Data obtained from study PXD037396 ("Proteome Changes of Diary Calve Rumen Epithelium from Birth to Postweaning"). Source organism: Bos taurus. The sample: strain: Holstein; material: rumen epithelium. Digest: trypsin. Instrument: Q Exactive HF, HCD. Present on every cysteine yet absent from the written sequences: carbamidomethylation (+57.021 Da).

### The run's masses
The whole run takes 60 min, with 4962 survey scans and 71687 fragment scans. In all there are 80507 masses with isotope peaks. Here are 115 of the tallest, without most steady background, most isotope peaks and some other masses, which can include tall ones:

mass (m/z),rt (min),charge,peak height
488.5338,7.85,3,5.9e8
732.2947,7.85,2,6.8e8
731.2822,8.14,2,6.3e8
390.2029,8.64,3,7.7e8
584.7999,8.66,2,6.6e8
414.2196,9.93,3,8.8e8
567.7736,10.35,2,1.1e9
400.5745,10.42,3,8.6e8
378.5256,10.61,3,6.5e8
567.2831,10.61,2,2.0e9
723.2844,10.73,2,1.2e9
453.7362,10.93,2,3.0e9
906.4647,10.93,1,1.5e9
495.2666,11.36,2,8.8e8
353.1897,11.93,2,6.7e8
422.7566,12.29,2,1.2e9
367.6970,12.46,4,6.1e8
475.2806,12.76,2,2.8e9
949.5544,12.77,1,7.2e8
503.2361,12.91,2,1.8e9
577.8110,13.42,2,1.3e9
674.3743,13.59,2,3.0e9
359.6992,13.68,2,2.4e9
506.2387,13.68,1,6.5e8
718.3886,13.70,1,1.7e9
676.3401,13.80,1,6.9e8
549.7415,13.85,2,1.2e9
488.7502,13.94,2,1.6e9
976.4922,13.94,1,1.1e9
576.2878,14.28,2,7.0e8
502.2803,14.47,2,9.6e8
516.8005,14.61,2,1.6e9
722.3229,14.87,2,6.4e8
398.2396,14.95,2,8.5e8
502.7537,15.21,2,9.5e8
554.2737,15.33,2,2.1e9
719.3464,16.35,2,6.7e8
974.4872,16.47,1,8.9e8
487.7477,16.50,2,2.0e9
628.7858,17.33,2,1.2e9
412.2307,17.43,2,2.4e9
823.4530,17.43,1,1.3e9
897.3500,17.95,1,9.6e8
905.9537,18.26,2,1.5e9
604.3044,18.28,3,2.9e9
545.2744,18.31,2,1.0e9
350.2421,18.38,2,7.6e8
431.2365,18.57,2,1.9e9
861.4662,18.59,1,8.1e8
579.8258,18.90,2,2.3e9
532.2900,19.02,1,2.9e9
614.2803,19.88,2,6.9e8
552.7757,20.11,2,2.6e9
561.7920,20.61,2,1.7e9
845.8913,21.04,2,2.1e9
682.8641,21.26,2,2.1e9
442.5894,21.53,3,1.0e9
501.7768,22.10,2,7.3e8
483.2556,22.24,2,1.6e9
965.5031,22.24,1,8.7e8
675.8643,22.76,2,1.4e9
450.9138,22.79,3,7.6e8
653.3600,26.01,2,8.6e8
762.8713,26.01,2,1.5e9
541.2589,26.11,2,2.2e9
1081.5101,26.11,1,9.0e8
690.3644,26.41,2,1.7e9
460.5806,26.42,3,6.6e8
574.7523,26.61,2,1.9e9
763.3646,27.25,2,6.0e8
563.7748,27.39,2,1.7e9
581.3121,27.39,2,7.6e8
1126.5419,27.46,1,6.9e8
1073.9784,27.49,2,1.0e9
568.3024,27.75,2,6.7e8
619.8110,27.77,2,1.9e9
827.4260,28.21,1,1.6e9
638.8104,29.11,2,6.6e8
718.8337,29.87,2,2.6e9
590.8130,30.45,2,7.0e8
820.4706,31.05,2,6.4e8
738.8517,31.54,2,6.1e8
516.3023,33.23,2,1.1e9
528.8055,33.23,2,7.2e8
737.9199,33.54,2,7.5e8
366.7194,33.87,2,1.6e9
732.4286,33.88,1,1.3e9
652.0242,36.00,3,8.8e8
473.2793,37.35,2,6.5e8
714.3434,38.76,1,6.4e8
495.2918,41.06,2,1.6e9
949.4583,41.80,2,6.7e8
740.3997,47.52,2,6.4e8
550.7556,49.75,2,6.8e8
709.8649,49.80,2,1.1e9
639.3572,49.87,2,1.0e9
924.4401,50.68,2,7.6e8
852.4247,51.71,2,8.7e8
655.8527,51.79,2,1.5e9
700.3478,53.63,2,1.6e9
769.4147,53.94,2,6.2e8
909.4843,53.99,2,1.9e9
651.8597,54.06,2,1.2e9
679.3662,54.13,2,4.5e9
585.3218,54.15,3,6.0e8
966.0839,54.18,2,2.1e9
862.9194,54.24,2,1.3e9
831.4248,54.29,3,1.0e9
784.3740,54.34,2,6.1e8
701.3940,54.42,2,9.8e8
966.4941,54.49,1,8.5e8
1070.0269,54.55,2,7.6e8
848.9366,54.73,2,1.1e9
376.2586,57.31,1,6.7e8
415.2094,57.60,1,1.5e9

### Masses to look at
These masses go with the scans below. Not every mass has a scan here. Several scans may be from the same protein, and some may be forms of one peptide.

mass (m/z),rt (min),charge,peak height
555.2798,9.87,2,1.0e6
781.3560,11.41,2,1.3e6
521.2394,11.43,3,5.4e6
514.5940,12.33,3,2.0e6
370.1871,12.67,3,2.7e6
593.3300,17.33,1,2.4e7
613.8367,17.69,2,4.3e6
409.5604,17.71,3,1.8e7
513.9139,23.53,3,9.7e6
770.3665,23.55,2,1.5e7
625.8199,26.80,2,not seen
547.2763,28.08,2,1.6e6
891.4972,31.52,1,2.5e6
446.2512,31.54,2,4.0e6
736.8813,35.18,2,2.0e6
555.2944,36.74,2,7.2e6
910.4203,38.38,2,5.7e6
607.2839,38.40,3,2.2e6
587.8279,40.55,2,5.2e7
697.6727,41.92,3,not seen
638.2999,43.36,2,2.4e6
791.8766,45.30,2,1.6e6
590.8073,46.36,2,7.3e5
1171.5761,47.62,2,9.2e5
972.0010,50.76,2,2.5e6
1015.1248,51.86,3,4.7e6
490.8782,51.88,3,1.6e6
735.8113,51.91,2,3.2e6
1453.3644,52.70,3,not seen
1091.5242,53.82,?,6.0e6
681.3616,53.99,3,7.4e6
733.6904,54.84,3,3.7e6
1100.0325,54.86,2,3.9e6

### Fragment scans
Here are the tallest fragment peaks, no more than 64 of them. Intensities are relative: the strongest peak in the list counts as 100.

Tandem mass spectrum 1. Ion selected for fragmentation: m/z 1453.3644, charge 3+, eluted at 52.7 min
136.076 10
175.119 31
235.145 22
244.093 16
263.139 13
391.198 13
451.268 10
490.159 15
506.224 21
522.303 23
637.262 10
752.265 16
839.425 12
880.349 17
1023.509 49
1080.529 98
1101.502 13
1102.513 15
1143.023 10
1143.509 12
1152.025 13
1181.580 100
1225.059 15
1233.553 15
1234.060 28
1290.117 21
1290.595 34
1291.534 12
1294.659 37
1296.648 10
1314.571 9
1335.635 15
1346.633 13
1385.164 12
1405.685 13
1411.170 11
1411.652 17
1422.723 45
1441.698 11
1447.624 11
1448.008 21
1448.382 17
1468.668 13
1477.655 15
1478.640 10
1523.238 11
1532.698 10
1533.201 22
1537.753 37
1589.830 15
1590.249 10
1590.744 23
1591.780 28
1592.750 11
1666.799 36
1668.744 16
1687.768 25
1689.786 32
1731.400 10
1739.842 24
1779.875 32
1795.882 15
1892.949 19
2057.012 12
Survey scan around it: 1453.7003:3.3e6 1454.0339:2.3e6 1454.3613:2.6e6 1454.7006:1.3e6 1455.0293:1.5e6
Fragment annotation: y(1) +R = 175.119, y(3) +YI = 451.268, y(4) +A = 522.303, y(7) +STE = 839.425, y(9) +PS = 1023.509, y(10) +G = 1080.529, y(11) +T = 1181.580, y(12) +L = 1294.659, y(13) +Q = 1422.723, y(14) +D = 1537.753, y(15) +E = 1666.799, y(16) +L = 1779.875, y(17) +L = 1892.949, y(31)++ = 1739.842, b(2) +VY = 263.139, b(3) +Q = 391.198, b(4) +D = 506.224, b(5) +M = 637.262, b(7) +DQ = 880.349, b(11) = 1314.571, b(12) +Y = 1477.655, b(13) +L = 1590.744, b(14) +V = 1689.786, b(19)++ = 1101.502, b(20)++ +T = 1152.025, b(21)++ +Y = 1233.553, b(22)++ +L = 1290.117, b(23)++ +L = 1346.633, b(24)++ +E = 1411.170, b(25)++ +D = 1468.668, b(26)++ +Q = 1532.698, y(13)-NH3 = 1405.685, b(20)-H2O++ = 1143.023, b(20)-NH3++ = 1143.509, b(21)-NH3++ = 1225.059, a(2) = 235.145, int QD = 244.093, int QDMD = 490.159, imm(Y) = 136.076, b(21)++ isotope = 1234.060, b(26)++ isotope = 1533.201
Putative peptide: VYQDMDQPLSHYLVSSSHNTYLLEDQLTGPSSTEAYIR (confident, 99%)
From: 1-phosphatidylinositol 4,5-bisphosphate phosphodiesterase delta-1 (PLCD1, P10895)

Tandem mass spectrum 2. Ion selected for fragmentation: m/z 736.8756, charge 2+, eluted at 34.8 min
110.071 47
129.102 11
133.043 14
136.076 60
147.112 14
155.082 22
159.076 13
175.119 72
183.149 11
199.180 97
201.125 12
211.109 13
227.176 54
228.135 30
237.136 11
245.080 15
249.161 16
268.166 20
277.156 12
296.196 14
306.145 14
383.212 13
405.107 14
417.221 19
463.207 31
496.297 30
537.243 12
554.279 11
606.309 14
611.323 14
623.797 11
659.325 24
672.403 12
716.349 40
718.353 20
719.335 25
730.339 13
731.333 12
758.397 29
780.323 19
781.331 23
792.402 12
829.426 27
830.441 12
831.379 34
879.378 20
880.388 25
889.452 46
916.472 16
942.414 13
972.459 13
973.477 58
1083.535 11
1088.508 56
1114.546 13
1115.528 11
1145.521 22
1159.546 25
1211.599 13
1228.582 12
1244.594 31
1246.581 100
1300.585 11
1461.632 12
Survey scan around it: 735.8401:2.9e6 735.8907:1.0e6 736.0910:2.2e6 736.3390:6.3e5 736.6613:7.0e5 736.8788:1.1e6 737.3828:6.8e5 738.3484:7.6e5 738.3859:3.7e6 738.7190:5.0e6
Fragment annotation: y(1) +R = 175.119, y(3) +AH = 383.212, y(4) +L = 496.297, y(5) +D = 611.323, y(6) +F = 758.397, y(7) +A = 829.426, y(8) +S = 916.472, y(9) +G = 973.477, y(10) +D = 1088.508, y(11) +A = 1159.546, y(12) +S = 1246.581, y(12)++ = 623.797, b(2) +LL = 227.176, y(12)-H2O = 1228.582, b(3)-H2O = 296.196, a(2) = 199.180, int SA = 159.076, int SAF = 306.145, imm(H) = 110.071
Putative peptide: LLSADGSAFDLAHR (confident, 99%)
From: 1-phosphatidylinositol 4,5-bisphosphate phosphodiesterase delta-1 (PLCD1, P10895)

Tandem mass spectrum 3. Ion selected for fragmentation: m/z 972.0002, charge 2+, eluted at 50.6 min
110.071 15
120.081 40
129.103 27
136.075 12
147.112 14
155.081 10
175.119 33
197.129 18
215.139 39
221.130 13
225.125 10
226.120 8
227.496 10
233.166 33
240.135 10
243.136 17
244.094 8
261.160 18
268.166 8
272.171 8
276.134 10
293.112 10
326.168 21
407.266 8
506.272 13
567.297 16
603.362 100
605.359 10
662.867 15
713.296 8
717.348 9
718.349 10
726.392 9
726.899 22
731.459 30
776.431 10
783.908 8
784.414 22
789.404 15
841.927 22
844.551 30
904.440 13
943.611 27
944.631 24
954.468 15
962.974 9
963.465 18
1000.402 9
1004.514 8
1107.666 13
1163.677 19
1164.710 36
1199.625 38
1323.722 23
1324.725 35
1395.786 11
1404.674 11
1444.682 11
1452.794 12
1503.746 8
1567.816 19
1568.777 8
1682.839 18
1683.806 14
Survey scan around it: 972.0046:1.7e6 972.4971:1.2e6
Fragment annotation: y(1) +R = 175.119, y(5) = 603.362, y(6) +K = 731.459, y(7) +L = 844.551, y(8) +V = 943.611, y(10) +GY = 1163.677, y(11) +C = 1323.722, y(13)++ +GA = 726.392, y(14)++ +N[+0.9840] = 783.908, b(2) +FL = 261.160, a(2) = 233.166, parent-NH3++ = 962.974, int N[+0.9840]GA = 244.094, imm(F) = 120.081, imm(Y) = 136.075, y(13)++ isotope = 726.899, y(14)++ isotope = 784.414, y(11) isotope = 1324.725
Putative peptide: FLDN[+0.9840]GACGYVLKPAFLR via the M+1 peak (fairly confident, 90%)
From: 1-phosphatidylinositol 4,5-bisphosphate phosphodiesterase delta-1 (PLCD1, P10895)

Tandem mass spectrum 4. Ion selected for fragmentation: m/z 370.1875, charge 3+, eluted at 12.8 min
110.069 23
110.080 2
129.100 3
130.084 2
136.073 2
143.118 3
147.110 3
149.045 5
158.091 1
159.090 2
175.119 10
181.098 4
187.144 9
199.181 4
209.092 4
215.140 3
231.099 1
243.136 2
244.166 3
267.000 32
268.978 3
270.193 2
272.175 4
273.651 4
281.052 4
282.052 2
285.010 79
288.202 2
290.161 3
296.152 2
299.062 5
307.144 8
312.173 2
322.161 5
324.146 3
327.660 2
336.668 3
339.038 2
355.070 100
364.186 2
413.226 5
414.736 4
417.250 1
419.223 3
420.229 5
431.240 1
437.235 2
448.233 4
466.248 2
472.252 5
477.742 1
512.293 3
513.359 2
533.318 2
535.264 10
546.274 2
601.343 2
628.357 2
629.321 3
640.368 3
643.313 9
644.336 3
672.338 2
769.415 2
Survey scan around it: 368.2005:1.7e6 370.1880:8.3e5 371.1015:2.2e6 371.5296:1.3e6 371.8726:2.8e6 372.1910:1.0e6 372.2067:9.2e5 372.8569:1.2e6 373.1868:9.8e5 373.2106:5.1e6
Fragment annotation: y(1) +R = 175.119, y(2) +L = 288.202, y(3) +C = 448.233, y(4) +S = 535.264, y(5)++ +H = 336.668, b(2) +HW = 324.146, b(3) +I = 437.235, y(1)-NH3 = 158.091, y(2)-H2O = 270.193, y(5)-H2O++ = 327.660, y(7)-NH3++ = 477.742, b(3)-H2O = 419.223, b(5)-H2O = 643.313, b(5)-H2O++ = 322.161, a(2) = 296.152, parent-H2O+++ = 364.186, imm(H) = 110.069, imm(W) = 159.090
Putative peptide: HWIHSCLR (confident, 99%)
From: 1-phosphatidylinositol 4,5-bisphosphate phosphodiesterase delta-1 (PLCD1, P10895)

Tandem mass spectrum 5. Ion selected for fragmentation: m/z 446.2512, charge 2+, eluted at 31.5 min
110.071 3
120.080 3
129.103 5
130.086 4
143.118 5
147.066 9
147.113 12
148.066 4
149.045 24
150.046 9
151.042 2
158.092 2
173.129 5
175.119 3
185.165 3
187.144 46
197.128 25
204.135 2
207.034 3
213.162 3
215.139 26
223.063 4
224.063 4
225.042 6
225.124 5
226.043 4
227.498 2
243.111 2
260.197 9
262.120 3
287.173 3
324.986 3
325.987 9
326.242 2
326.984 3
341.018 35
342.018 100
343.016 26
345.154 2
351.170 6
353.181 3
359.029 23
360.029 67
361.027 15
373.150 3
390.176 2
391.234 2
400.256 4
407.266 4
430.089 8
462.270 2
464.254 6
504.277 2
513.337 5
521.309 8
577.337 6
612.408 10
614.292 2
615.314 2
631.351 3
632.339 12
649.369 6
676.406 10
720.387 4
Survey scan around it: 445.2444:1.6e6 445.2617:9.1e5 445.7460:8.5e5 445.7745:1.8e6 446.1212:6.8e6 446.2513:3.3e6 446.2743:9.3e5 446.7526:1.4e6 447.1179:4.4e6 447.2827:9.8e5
Fragment annotation: y(1) +K = 147.113, y(2) +L = 260.197, y(3) +F = 407.266, y(4) +N = 521.309, y(5) +Q = 649.369, y(1)-H2O = 129.103, y(1)-NH3 = 130.086, y(5)-NH3 = 632.339, b(2)-H2O = 225.124, b(3)-H2O = 353.181, b(5)-H2O = 614.292, a(2) = 215.139, imm(F) = 120.080
Putative peptide: ELQNFLK (confident, 99%)
From: 1-phosphatidylinositol 4,5-bisphosphate phosphodiesterase delta-1 (PLCD1, P10895)
Likely also present: TLVLLM[+15.9949]GK, charge 2, m/z 445.77; its peaks: y(2) = 204.135, y(3) = 351.170, y(4) = 464.254, y(5) = 577.337, y(6) = 676.406

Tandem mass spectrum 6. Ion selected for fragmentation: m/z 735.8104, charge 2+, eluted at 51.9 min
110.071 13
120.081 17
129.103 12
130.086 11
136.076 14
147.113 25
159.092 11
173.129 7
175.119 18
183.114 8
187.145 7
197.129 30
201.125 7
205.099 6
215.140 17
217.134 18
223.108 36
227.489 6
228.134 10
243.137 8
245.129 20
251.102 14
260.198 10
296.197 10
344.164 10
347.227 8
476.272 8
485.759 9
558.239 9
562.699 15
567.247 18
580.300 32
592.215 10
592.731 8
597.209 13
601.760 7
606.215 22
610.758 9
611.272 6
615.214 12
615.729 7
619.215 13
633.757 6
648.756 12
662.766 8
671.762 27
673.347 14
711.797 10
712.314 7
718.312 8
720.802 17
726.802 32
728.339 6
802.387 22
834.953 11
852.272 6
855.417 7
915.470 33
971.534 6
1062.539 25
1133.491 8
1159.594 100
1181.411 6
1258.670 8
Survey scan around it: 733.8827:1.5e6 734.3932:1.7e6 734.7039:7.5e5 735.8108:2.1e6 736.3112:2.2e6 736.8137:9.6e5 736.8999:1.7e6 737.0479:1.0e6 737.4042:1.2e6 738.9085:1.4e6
Fragment annotation: y(1) +K = 147.113, y(2) +I = 260.198, y(3) +S = 347.227, y(4) +E = 476.272, y(9) = 1133.491, y(9)++ = 567.247, y(10)++ +S = 610.758, b(2) +SY = 251.102, y(1)-H2O = 129.103, y(1)-NH3 = 130.086, y(9)-H2O++ = 558.239, y(10)-H2O++ = 601.760, a(2) = 223.108, parent-H2O++ = 726.802, imm(Y) = 136.076
Putative peptide: SYSPYDMLESIK with a calcium ion in place of two protons (+37.947 Da); the site is not settled (fairly confident, 90%)
From: Annexin A2 (ANXA2, P04272)

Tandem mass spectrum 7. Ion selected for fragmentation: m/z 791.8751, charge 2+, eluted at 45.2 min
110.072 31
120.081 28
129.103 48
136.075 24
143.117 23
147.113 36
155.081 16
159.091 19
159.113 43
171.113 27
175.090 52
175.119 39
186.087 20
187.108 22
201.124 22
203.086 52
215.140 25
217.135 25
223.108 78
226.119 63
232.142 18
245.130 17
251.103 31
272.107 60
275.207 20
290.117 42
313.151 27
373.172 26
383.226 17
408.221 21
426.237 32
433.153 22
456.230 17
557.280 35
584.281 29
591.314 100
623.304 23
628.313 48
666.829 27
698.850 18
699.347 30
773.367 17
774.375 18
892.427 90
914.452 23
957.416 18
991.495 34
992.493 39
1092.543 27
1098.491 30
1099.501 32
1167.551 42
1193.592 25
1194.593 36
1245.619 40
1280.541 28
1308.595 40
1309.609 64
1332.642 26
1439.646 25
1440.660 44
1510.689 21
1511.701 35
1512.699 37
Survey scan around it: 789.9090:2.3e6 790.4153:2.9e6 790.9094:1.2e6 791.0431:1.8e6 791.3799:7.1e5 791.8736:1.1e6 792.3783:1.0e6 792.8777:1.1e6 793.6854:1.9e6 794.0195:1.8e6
Fragment annotation: y(1) +K = 147.113, y(2) +K = 275.207, y(10) = 1245.619, y(11) +S = 1332.642, y(11)++ = 666.829, b(2) +SY = 251.103, y(1)-H2O = 129.103, a(2) = 223.108, imm(Y) = 136.075
Putative peptide: SYSPYDMLESIKK plus a sodium ion in place of a proton (+21.982 Da), site not determined (tentative, 40%)
From: Annexin A2 (ANXA2, P04272), if the peptide is right

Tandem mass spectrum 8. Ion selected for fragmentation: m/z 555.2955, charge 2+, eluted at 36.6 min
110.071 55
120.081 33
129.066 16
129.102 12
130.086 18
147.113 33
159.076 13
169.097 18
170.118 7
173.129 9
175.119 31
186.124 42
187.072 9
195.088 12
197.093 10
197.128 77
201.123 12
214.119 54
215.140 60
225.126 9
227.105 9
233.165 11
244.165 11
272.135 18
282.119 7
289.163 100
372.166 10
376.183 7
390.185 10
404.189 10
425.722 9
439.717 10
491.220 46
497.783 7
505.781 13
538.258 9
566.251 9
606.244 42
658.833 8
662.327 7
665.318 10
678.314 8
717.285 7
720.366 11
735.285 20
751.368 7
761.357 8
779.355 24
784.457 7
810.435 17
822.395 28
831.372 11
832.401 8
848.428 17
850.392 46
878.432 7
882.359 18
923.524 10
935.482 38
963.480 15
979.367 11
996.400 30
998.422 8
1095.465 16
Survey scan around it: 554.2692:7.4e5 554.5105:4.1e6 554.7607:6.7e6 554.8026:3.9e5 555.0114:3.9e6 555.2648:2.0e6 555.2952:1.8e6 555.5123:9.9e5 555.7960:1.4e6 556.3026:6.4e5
Fragment annotation: y(1) +K = 147.113, y(7) = 810.435, y(8) +L = 923.524, y(9)++ +A = 497.783, b(2) +DA = 187.072, b(6) = 678.314, b(7) +T = 779.355, b(8) +A = 850.392, b(9) +I = 963.480, y(1)-H2O = 129.102, y(1)-NH3 = 130.086, b(7)-H2O = 761.357, a(2) = 159.076, a(8) = 822.395, a(9) = 935.482
Putative peptide: DALNIETAIK, carrying a sodium ion in place of a proton (+21.982 Da) at an undetermined site (fairly confident, 90%)
From: Annexin A2 (ANXA2, P04272)

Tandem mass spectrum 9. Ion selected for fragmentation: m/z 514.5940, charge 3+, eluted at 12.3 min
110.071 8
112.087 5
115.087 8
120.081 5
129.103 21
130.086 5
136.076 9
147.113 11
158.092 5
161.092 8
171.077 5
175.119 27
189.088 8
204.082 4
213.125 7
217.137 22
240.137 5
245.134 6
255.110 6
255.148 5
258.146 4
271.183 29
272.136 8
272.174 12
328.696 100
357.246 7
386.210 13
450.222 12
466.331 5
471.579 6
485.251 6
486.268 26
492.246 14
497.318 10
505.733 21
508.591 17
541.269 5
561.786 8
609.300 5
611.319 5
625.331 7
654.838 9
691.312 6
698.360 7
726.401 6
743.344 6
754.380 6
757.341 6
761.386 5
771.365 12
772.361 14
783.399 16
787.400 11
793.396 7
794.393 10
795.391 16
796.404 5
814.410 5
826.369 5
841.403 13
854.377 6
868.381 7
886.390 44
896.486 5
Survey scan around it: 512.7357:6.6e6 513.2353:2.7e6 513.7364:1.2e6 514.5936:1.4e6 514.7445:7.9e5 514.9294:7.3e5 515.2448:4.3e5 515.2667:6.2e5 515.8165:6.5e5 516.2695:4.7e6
Fragment annotation: y(1) +R = 175.119, y(2) +P = 272.174, y(4)++ +RI = 271.183, y(5)++ +D = 328.696, y(6)++ +D = 386.210, y(8)++ +PD = 492.246, y(12)+++ = 471.579, b(7) = 771.365, b(8) +D = 886.390, y(1)-NH3 = 158.092, y(2)-NH3 = 255.148, y(6)-NH3 = 754.380, y(9)-NH3++ = 561.786, y(10)-NH3++ = 611.319, y(11)-NH3++ = 654.838, y(12)-NH3++ = 698.360, b(5)-H2O = 541.269, b(8)-H2O = 868.381, a(2) = 189.088, parent-H2O+++ = 508.591, int DR = 272.136, imm(R-NH3) = 112.087
Putative peptide: ESSVRPDDDRIPR (confident, 99%)
From: Eukaryotic translation initiation factor 3 subunit A (EIF3A, E1B7R4)

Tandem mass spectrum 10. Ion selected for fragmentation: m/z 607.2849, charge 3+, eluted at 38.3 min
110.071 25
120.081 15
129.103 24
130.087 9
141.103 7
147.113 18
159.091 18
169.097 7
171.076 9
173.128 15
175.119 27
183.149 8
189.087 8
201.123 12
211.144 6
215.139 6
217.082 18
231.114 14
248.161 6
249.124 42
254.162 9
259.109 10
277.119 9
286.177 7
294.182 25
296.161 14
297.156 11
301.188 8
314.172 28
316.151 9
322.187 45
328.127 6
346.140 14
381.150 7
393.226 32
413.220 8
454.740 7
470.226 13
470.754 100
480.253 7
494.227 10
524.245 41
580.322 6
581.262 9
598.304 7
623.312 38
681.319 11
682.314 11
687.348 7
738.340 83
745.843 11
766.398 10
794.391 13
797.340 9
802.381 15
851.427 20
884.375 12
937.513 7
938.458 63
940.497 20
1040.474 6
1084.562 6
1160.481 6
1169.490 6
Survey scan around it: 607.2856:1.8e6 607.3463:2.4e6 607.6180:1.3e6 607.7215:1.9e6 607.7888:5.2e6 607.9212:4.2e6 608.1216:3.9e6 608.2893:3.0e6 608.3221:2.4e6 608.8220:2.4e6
Fragment annotation: y(1) +R = 175.119, y(2) +F = 322.187, y(5) +SGD = 581.262, y(6) +T = 682.314, y(7) +D = 797.340, y(8) +S = 884.375, y(12)++ = 681.319, y(13)++ +E = 745.843, y(14)++ +L = 802.381, b(2) +TD = 217.082, a(2) = 189.087, imm(F) = 120.081
Putative peptide: TDLEKDIVSDTSGDFR with a sodium ion in place of a proton (+21.982 Da) (unlocalised) (fairly confident, 90%)
From: Annexin A2 (ANXA2, P04272)

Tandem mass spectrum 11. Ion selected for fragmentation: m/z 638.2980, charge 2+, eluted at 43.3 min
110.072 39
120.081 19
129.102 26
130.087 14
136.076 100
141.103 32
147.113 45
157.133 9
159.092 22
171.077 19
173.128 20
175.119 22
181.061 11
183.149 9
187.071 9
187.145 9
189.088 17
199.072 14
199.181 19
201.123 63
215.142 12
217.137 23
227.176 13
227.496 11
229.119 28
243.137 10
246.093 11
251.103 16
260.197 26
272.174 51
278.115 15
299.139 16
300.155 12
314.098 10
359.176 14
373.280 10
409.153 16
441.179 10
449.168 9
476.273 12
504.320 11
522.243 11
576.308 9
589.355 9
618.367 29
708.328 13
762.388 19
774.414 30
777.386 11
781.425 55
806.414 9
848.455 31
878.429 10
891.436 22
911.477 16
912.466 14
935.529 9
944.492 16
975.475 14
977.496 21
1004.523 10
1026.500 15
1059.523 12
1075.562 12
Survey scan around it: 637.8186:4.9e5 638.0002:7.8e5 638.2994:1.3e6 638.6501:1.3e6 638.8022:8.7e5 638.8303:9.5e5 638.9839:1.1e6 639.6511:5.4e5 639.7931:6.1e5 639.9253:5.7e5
Fragment annotation: y(1) +K = 147.113, y(2) +L = 260.197, y(3) +L = 373.280, y(4) +M = 504.320, y(5) +N = 618.367, y(6) +Y = 781.425, y(7) +Y = 944.492, y(8) +D = 1059.523, y(1)-H2O = 129.102, y(1)-NH3 = 130.087, b(2)-H2O = 199.072, b(3)-H2O = 314.098, a(2) = 189.088, int NML = 359.176, int YNM = 409.153, int YYN = 441.179, imm(Y) = 136.076
Putative peptide: ESDYYNMLLK (confident, 99%)
From: AP-1 complex subunit beta-1 (AP2B1, Q08DS7)
Likely also present: ADLEMQIESLK, charge 2, m/z 638.83; its peaks: b(2) = 187.071, b(3) = 300.155, y(4) = 476.273, y(5) = 589.355, y(7) = 848.455, y(8) = 977.496

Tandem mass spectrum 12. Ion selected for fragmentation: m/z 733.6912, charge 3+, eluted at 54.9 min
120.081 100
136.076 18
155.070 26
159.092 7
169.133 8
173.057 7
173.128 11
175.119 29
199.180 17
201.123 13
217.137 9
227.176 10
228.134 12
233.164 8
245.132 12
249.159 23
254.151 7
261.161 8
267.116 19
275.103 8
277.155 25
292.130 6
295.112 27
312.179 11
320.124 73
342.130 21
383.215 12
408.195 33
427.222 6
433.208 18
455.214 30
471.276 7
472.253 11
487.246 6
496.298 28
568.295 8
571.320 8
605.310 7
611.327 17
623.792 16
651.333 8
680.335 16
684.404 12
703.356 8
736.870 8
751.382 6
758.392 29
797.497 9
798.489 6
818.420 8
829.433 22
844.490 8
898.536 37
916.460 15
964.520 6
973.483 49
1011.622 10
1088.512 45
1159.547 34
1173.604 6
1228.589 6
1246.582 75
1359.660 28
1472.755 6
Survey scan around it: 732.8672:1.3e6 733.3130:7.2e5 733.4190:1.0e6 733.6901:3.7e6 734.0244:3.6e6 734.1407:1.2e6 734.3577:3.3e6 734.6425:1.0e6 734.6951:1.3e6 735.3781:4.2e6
Compared with scan 2, this peptide measures about 726.32 Da heavier. The peaks in common include that scan's y(6), y(7), y(8), y(9), y(10), y(11), y(12) and y(12)++.
Fragment annotation: y(1) +R = 175.119, y(2) +H = 312.179, y(3) +A = 383.215, y(4) +L = 496.298, y(5) +D = 611.327, y(6) +F = 758.392, y(7) +A = 829.433, y(8) +S = 916.460, y(9) +G = 973.483, y(9)++ = 487.246, y(10) +D = 1088.512, y(11) +A = 1159.547, y(12) +S = 1246.582, y(12)++ = 623.792, y(13) +L = 1359.660, y(13)++ = 680.335, y(14) +L = 1472.755, y(14)++ = 736.870, y(15)++ +Y = 818.420, b(2) +DG = 173.057, b(3) +F = 320.124, b(4) +L = 433.208, a(3) = 292.130, int LS-CO = 173.128, int LL-CO = 199.180, int LS = 201.123, int LM-CO = 217.137, int LL = 227.176, int FL-CO = 233.164, int LM = 245.132, int YL-CO = 249.159, int FL = 261.161, int MY-CO = 267.116, int YL = 277.155, int MY = 295.112, int LMY = 408.195, imm(F) = 120.081, imm(Y) = 136.076
Putative peptide: DGFLMYLLSADGSAFDLAHR (confident, 99%)
From: 1-phosphatidylinositol 4,5-bisphosphate phosphodiesterase delta-1 (PLCD1, P10895)

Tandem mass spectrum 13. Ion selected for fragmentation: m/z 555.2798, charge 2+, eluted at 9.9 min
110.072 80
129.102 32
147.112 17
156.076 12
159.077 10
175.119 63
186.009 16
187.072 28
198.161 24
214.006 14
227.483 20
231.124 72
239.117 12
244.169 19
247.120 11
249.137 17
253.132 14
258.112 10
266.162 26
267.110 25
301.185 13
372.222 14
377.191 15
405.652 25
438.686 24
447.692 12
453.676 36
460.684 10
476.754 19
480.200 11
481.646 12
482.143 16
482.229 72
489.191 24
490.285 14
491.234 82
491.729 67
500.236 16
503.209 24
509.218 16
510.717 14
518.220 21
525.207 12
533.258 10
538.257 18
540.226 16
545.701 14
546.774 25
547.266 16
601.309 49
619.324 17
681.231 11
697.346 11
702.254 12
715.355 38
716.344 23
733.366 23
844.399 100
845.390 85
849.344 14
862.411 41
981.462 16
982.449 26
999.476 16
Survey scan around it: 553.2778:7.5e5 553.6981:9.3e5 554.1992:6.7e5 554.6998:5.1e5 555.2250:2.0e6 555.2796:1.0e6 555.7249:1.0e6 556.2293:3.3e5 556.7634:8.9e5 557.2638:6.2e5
Fragment annotation: y(1) +K = 147.112, y(2) +P = 244.169, y(7) = 715.355, y(8) +E = 844.399, y(9) +H = 981.462, y(9)++ = 491.234, b(2) +KH = 266.162, b(9)++ = 482.229, y(1)-H2O = 129.102, y(7)-H2O = 697.346, b(2)-NH3 = 249.137, b(3)-H2O = 377.191, parent-NH3++ = 546.774, imm(H) = 110.072
Putative peptide: KHEGEGDLPK (fairly confident, 90%)
From: PWWP domain containing 3B (PWWP3B, E1BJ16)

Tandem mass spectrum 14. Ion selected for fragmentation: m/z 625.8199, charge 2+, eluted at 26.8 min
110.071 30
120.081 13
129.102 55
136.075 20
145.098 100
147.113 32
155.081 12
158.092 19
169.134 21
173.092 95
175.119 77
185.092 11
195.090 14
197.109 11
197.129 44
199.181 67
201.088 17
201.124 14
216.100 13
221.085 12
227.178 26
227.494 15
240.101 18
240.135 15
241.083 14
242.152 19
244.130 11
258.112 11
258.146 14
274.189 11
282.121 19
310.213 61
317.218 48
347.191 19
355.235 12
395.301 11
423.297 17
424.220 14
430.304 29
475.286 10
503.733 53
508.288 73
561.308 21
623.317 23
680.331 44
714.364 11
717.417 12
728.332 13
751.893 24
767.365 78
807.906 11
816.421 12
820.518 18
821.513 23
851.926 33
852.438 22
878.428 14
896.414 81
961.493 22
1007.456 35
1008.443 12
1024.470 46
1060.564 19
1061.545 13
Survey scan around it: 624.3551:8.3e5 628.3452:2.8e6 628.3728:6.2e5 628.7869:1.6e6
Fragment annotation: y(1) +R = 175.119, y(2) +V = 274.189, y(4) +SF = 508.288, y(5) +N[+0.9840] = 623.317, y(6) +G = 680.331, y(7) +S = 767.365, y(8) +E = 896.414, y(9) +Q = 1024.470, b(2) +LL = 227.178, b(3) +Q = 355.235, y(1)-NH3 = 158.092, y(9)-NH3 = 1007.456, y(9)-H2O++ = 503.733, a(2) = 199.181, imm(F) = 120.081
Putative peptide: LLQESGN[+0.9840]SFVR (confident, 99%)
From: 1-phosphatidylinositol 4,5-bisphosphate phosphodiesterase delta-1 (PLCD1, P10895)

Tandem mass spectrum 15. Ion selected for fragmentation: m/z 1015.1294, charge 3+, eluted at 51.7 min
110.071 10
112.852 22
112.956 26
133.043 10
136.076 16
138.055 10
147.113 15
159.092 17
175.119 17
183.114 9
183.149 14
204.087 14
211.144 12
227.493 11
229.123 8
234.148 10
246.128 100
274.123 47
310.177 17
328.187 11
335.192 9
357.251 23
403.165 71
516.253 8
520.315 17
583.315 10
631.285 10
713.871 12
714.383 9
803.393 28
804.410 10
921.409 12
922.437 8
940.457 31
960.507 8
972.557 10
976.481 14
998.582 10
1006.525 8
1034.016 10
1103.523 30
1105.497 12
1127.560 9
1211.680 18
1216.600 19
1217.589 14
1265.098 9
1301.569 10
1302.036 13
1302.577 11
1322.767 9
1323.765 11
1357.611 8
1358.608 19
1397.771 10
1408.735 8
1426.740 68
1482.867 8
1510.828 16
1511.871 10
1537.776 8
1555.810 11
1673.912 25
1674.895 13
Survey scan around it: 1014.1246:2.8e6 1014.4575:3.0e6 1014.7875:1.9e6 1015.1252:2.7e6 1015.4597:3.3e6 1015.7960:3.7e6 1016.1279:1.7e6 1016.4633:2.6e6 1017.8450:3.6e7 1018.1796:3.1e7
Fragment annotation: y(1) +K = 147.113, y(2) +S = 234.148, y(3) +T = 335.192, y(5) +TF = 583.315, y(7) +GY = 803.393, y(8) +H = 940.457, y(9) +Y = 1103.523, y(10) +I = 1216.600, y(12) +PI = 1426.740, y(12)++ = 713.871, y(13) +E = 1555.810, y(17)++ = 976.481, b(2) +CL = 274.123, b(3) +E = 403.165, b(4) +L = 516.253, b(5) +D = 631.285, y(3)-H2O++ = 159.092, y(8)-H2O = 922.437, y(12)-H2O = 1408.735, y(13)-H2O = 1537.776, a(1) = 133.043, a(2) = 246.128, int PI-CO = 183.149, int PI = 211.144, imm(H) = 110.071, imm(Y) = 136.076
Putative peptide: CLELDCWDGPNQEPIIYHGYTFTSK (confident, 99%)
From: 1-phosphatidylinositol 4,5-bisphosphate phosphodiesterase delta-1 (PLCD1, P10895)

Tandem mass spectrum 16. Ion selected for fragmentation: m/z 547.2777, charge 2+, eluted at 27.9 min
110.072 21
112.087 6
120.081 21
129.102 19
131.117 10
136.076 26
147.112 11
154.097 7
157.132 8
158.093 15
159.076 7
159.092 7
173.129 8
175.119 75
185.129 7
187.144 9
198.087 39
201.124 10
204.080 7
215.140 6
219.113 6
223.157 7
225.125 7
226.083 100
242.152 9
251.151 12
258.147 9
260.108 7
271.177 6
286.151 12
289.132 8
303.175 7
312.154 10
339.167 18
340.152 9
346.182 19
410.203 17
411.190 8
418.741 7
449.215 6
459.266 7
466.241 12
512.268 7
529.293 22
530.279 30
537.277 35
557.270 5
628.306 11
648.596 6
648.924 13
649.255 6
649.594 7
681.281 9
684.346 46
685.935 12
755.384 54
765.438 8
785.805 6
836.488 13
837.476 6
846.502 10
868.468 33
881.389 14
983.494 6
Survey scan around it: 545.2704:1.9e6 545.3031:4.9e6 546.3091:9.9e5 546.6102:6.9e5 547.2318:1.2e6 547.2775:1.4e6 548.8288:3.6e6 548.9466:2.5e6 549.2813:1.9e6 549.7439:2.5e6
Fragment annotation: y(1) +R = 175.119, y(2) +Q = 303.175, y(3) +Y = 466.241, y(4) +A = 537.277, y(5) +F = 684.346, y(6) +A = 755.384, y(7) +I = 868.468, b(2) +QD[-18.0106] = 226.083, b(3) +I = 339.167, b(4) +A = 410.203, b(5) +F = 557.270, b(6) +A = 628.306, y(1)-NH3 = 158.093, y(2)-NH3 = 286.151, y(3)-NH3 = 449.215, a(2) = 198.087, int IA-CO = 157.132, int IA = 185.129, int AF = 219.113, imm(R-NH3) = 112.087, imm(F) = 120.081, imm(Y) = 136.076
Putative peptide: QD[-18.0106]IAFAYQR (leaning, 80%)
From: Annexin A2 (ANXA2, P04272), if the peptide is right

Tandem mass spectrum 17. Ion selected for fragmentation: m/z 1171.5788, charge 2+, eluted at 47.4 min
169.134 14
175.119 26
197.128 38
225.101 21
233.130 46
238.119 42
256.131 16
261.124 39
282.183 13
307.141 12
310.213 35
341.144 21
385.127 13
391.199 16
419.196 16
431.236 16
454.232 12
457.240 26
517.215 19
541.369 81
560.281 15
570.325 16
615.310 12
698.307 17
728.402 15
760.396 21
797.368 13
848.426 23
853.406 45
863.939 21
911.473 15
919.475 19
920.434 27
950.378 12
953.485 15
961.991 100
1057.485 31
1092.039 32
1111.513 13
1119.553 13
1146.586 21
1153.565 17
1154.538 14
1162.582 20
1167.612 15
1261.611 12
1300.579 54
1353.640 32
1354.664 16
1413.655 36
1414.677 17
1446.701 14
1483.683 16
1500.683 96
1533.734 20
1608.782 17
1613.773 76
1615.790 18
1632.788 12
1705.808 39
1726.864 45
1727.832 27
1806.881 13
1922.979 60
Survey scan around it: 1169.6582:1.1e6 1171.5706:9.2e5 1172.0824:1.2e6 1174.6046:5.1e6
Fragment annotation: y(1) +R = 175.119, y(3) +QQ = 431.236, y(4) +E = 560.281, y(6) +SL = 760.396, y(7) +C = 920.434, y(8) +H = 1057.485, y(10) +EN = 1300.579, y(11) +L = 1413.655, y(12) +S = 1500.683, y(13) +L = 1613.773, y(14) +I = 1726.864, y(14)++ = 863.939, y(16) +PV = 1922.979, y(16)++ = 961.991, y(18)++ +PY = 1092.039, b(3) +ASP = 256.131, b(4) +Y = 419.196, b(6) +PV = 615.310, b(7) +I = 728.402, y(12)-NH3 = 1483.683, y(16)-NH3++ = 953.485, b(3)-H2O = 238.119, a(4) = 391.199, parent-NH3++ = 1162.582, int PV-CO = 169.134, int PV = 197.128, int PY-CO = 233.130, int PY = 261.124, int PVI = 310.213, int HCS = 385.127
Putative peptide: ASPYPVILSLENHCSLEQQR via the M+1 peak (confident, 99%)
From: 1-phosphatidylinositol 4,5-bisphosphate phosphodiesterase delta-1 (PLCD1, P10895)

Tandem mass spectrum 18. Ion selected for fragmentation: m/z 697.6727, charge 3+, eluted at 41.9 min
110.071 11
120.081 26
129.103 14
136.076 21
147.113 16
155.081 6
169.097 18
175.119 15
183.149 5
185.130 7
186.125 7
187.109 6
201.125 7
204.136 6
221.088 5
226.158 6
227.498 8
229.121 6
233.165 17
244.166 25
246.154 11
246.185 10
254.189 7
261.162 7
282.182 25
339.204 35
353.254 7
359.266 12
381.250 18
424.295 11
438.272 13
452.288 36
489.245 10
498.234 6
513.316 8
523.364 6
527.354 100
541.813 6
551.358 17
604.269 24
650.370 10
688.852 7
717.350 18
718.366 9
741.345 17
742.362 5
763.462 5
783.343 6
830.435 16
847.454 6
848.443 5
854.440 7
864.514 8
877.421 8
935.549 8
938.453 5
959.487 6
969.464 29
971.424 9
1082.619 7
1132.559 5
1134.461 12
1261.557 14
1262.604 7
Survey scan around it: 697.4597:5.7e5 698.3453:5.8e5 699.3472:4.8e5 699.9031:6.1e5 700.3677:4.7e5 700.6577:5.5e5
Fragment annotation: y(1) +R = 175.119, y(2) +A = 246.154, y(4) +QD = 489.245, y(5) +D = 604.269, y(6) +I = 717.350, y(7) +L = 830.435, y(8) +E = 959.487, b(4) = 498.234, b(7) +GSV = 741.345, b(8) +I = 854.440, b(9) +D = 969.464, b(11) +YE = 1261.557, imm(Y) = 136.076
Putative peptide: [+26.0157]-RAEDGSVIDYELIDQDAR (leaning, 65%)
From: Annexin A2 (ANXA2, P04272), if the peptide is right

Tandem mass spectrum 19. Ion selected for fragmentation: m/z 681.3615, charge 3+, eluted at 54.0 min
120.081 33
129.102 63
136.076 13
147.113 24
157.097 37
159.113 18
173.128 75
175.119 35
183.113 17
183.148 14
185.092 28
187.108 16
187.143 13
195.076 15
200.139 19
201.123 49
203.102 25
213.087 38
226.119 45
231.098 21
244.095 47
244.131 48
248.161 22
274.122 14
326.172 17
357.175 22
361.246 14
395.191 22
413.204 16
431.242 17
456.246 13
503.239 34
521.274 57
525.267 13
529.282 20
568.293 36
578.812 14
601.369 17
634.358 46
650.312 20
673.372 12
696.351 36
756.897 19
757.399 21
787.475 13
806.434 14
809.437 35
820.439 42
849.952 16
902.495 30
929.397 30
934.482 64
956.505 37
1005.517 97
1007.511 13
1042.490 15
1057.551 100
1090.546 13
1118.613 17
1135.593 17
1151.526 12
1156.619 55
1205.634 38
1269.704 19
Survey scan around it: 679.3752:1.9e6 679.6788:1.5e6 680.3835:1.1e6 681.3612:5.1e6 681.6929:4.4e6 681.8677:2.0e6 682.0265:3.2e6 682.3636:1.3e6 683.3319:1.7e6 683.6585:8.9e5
Fragment annotation: y(1) +R = 175.119, y(3) +QQ = 431.242, y(4) +H = 568.293, y(5) +Q = 696.351, y(6) +L = 809.437, y(7) +F = 956.505, y(8) +T = 1057.551, y(8)++ = 529.282, y(9) +V = 1156.619, y(9)++ = 578.812, y(10) +L = 1269.704, y(12)++ +DQ = 756.897, y(14)++ +SV = 849.952, b(2) +ET = 231.098, b(16)++ = 934.482, b(2)-H2O = 213.087, b(3)-H2O = 326.172, b(4)-H2O = 413.204, a(2) = 203.102, int DQL = 357.175, int VDQL = 456.246, imm(F) = 120.081, y(12)++ isotope = 757.399
Putative peptide: ETLSVDQLVTFLQHQQR (confident, 99%)
From: 1-phosphatidylinositol 4,5-bisphosphate phosphodiesterase delta-1 (PLCD1, P10895)

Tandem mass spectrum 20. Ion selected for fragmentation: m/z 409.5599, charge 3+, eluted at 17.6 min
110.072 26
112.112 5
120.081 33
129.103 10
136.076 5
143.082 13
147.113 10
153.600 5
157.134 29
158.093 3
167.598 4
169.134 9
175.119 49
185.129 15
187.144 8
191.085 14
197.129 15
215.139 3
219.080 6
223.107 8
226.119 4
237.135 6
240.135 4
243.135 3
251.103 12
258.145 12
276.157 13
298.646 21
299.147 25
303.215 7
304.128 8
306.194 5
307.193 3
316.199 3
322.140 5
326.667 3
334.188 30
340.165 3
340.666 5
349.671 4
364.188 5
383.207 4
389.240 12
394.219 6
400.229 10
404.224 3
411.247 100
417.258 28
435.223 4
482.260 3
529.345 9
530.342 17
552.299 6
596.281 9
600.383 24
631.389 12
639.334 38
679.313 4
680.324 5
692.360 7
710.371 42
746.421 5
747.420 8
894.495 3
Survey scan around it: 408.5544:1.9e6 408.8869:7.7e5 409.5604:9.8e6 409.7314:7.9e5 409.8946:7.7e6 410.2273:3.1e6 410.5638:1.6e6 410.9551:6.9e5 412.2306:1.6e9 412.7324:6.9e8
Fragment annotation: y(1) +K = 147.113, y(3) +RN = 417.258, y(4) +L = 530.342, y(5) +T = 631.389, y(5)++ = 316.199, b(6) = 596.281, b(6)++ = 298.646, y(1)-H2O = 129.103, y(3)-NH3 = 400.229, y(5)-H2O++ = 307.193, b(7)-H2O = 679.313, b(7)-H2O++ = 340.165, imm(H) = 110.072
Putative peptide: HESGKGTLRNK (fairly confident, 90%)
From: 5-hydroxytryptamine (serotonin) receptor 3C, ionotropic (HTR3C, A0AAA9TUF4)

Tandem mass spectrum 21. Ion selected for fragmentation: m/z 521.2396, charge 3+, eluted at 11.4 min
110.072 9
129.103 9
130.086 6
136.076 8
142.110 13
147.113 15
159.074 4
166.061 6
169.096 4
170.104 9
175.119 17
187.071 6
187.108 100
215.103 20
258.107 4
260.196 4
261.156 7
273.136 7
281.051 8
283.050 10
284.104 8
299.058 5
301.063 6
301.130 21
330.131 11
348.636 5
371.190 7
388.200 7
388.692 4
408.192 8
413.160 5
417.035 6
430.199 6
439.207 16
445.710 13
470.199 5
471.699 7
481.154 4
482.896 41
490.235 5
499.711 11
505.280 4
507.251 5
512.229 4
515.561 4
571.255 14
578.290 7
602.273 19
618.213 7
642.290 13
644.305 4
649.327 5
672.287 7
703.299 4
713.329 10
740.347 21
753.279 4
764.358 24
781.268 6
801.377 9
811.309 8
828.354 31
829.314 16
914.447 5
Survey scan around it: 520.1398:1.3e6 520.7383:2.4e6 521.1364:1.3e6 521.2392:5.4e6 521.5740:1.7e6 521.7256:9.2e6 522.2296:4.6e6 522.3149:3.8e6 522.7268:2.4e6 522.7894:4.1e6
Fragment annotation: y(1) +R = 175.119, y(3) +WE = 490.235, y(5)++ +RE = 388.200, y(6)++ +D = 445.710, y(9)++ +PSE = 602.273, y(11)+++ +SR = 482.896, b(6) = 672.287, a(6) = 644.305, parent-NH3+++ = 515.561
Putative peptide: DSRPSEDREWER (fairly confident, 90%)
From: Eukaryotic translation initiation factor 3 subunit A (EIF3A, E1B7R4)
Likely also present: DVDAAYM[+15.9949]NK, charge 2, m/z 521.73; its peaks: y(1) = 147.113, b(2) = 215.103, y(2) = 261.156, b(3) = 330.131, y(3) = 408.192, y(4) = 571.255, y(5) = 642.290, y(6) = 713.329, y(7) = 828.354

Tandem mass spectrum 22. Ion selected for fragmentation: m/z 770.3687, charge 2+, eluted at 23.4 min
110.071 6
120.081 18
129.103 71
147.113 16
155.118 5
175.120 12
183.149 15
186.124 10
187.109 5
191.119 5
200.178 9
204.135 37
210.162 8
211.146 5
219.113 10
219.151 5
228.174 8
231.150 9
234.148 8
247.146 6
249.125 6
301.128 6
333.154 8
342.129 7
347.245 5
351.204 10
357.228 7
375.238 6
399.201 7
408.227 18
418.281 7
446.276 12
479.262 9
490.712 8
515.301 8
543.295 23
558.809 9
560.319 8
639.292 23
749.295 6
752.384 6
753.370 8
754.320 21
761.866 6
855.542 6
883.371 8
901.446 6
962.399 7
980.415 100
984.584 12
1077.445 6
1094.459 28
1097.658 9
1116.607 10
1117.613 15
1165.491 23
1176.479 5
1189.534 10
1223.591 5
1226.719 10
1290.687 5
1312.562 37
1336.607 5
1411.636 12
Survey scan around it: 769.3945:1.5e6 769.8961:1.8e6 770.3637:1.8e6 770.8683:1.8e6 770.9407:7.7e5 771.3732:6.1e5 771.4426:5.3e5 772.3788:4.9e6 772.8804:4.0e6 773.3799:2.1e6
Fragment annotation: y(1) +K = 147.113, y(2) +G = 204.135, y(3) +F = 351.204, y(4) +G = 408.227, y(5) +A = 479.262, y(6) +C = 639.292, y(7) +D = 754.320, y(8) +E = 883.371, y(9) +P = 980.415, y(9)++ = 490.712, y(10) +N = 1094.459, y(11) +A = 1165.491, y(12) +F = 1312.562, y(13) +V = 1411.636, b(2) +KV = 228.174, b(3) +F = 375.238, b(4) +A = 446.276, b(5) +N = 560.319, b(8) +PED = 901.446, b(11) +CAG = 1189.534, b(12) +F = 1336.607, y(1)-H2O = 129.103, y(2)-H2O = 186.124, y(2)-NH3 = 187.109, y(9)-H2O = 962.399, y(10)-NH3 = 1077.445, b(2)-H2O = 210.162, b(2)-NH3 = 211.146, b(3)-H2O = 357.228, b(5)-NH3 = 543.295, a(2) = 200.178, a(3) = 347.245, a(4) = 418.281, int FA-CO = 191.119, int FA = 219.113, int VF-CO = 219.151, int VF = 247.146, int FAN = 333.154, int PED = 342.129, imm(F) = 120.081
Putative peptide: KVFANPEDCAGFGK (confident, 99%)
From: Microsomal glutathione S-transferase 1 (MGST1, Q64L89)

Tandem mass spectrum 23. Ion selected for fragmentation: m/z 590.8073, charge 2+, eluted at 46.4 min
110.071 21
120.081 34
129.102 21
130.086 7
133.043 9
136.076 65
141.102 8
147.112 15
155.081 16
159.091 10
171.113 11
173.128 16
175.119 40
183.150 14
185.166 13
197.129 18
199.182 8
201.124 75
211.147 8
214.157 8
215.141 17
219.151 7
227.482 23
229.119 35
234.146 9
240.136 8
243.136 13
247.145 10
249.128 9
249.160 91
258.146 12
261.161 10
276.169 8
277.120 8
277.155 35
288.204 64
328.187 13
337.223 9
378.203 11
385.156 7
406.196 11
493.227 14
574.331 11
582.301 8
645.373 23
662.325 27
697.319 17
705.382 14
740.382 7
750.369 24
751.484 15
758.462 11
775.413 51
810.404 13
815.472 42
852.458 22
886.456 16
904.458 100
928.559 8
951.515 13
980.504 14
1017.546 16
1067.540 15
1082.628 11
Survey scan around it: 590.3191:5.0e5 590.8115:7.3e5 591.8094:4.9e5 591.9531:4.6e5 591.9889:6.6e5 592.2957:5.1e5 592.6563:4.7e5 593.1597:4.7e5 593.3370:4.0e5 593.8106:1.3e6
Fragment annotation: y(1) +R = 175.119, y(2) +L = 288.204, y(5) +CVD = 662.325, y(6) +L = 775.413, y(7) +E = 904.458, y(8) +L = 1017.546, b(2) +YL = 277.155, b(3) +E = 406.196, y(4)-NH3++ = 243.136, y(7)-H2O = 886.456, a(2) = 249.160, a(3) = 378.203, parent-NH3++ = 582.301, imm(C(cam)) = 133.043, imm(Y) = 136.076
Putative peptide: YLELCVDLR (fairly confident, 90%)
From: Eukaryotic translation initiation factor 3 subunit A (EIF3A, E1B7R4)
Likely also present: DIVFLVDGSSK, charge 2, m/z 590.32; its peaks: y(1) = 147.112, b(2) = 229.119, y(2) = 234.146, b(3) = 328.187, y(5) = 493.227, y(7) = 705.382, y(9) = 951.515

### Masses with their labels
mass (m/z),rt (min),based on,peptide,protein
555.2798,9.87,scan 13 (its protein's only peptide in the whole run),KHEGEGDLPK,PWWP3B (rests on one peptide)
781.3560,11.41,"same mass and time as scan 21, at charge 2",DSRPSEDREWER,EIF3A
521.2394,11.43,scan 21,DSRPSEDREWER,EIF3A
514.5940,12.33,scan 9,ESSVRPDDDRIPR,EIF3A
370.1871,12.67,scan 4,HWIHSCLR,PLCD1
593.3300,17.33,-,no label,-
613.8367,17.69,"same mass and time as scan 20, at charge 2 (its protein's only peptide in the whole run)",HESGKGTLRNK,HTR3C (rests on one peptide)
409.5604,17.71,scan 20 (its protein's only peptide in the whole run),HESGKGTLRNK,HTR3C (rests on one peptide)
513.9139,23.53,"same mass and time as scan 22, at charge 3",KVFANPEDCAGFGK,MGST1
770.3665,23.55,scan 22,KVFANPEDCAGFGK,MGST1
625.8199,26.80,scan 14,LLQESGN[+0.9840]SFVR,PLCD1
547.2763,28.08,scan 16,QD[-18.0106]IAFAYQR (uncertain),"ANXA2, if the peptide is right"
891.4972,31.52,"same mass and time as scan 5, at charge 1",ELQNFLK,PLCD1
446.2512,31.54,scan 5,ELQNFLK,PLCD1
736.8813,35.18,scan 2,LLSADGSAFDLAHR,PLCD1
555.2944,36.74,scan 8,DALNIETAIK + a sodium ion in place of a proton (+21.982 Da) (site open),ANXA2
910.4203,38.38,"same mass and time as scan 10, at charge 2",TDLEKDIVSDTSGDFR + a sodium ion in place of a proton (+21.982 Da) (site open),ANXA2
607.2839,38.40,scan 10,TDLEKDIVSDTSGDFR with a sodium ion in place of a proton (+21.982 Da); the site is not settled,ANXA2
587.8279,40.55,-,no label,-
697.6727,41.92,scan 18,[+26.0157]-RAEDGSVIDYELIDQDAR (uncertain),"ANXA2, if the peptide is right"
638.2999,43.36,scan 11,ESDYYNMLLK,AP2B1
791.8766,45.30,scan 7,SYSPYDMLESIKK with a sodium ion in place of a proton (+21.982 Da); the site is not settled (only a guess),"ANXA2, if the peptide is right"
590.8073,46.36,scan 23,YLELCVDLR,EIF3A
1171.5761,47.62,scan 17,ASPYPVILSLENHCSLEQQR via the M+1 peak,PLCD1
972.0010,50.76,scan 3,FLDN[+0.9840]GACGYVLKPAFLR via the M+1 peak,PLCD1
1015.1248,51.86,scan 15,CLELDCWDGPNQEPIIYHGYTFTSK,PLCD1
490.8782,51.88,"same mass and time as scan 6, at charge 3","SYSPYDMLESIK, carrying a calcium ion in place of two protons (+37.947 Da) at an undetermined site",ANXA2
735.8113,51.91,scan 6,"SYSPYDMLESIK plus a calcium ion in place of two protons (+37.947 Da), site not determined",ANXA2
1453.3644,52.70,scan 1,VYQDMDQPLSHYLVSSSHNTYLLEDQLTGPSSTEAYIR,PLCD1
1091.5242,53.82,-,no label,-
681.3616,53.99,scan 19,ETLSVDQLVTFLQHQQR,PLCD1
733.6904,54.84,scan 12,DGFLMYLLSADGSAFDLAHR,PLCD1
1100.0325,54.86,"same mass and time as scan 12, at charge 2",DGFLMYLLSADGSAFDLAHR,PLCD1

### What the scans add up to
- Scans 1, 2, 3, 4, 5, 12, 14, 15, 17 and 19: 10 peptides of 1-phosphatidylinositol 4,5-bisphosphate phosphodiesterase delta-1 (PLCD1, P10895). These scans cover residues 143-150, 164-170, 226-242, 273-292, 294-331, 339-363, 380-399, 531-541 and 593-609 of its 756 residues.
- Scans 6, 8 and 10: 3 peptides of Annexin A2 (ANXA2, P04272). These scans cover residues 38-47, 153-168 and 234-245 of its 339 residues. Scans 7, 16 and 18 may belong here too.
- Scans 9, 21 and 23: 3 peptides of Eukaryotic translation initiation factor 3 subunit A (EIF3A, E1B7R4). These scans cover residues 54-62, 947-959 and 1163-1174 of its 1356 residues.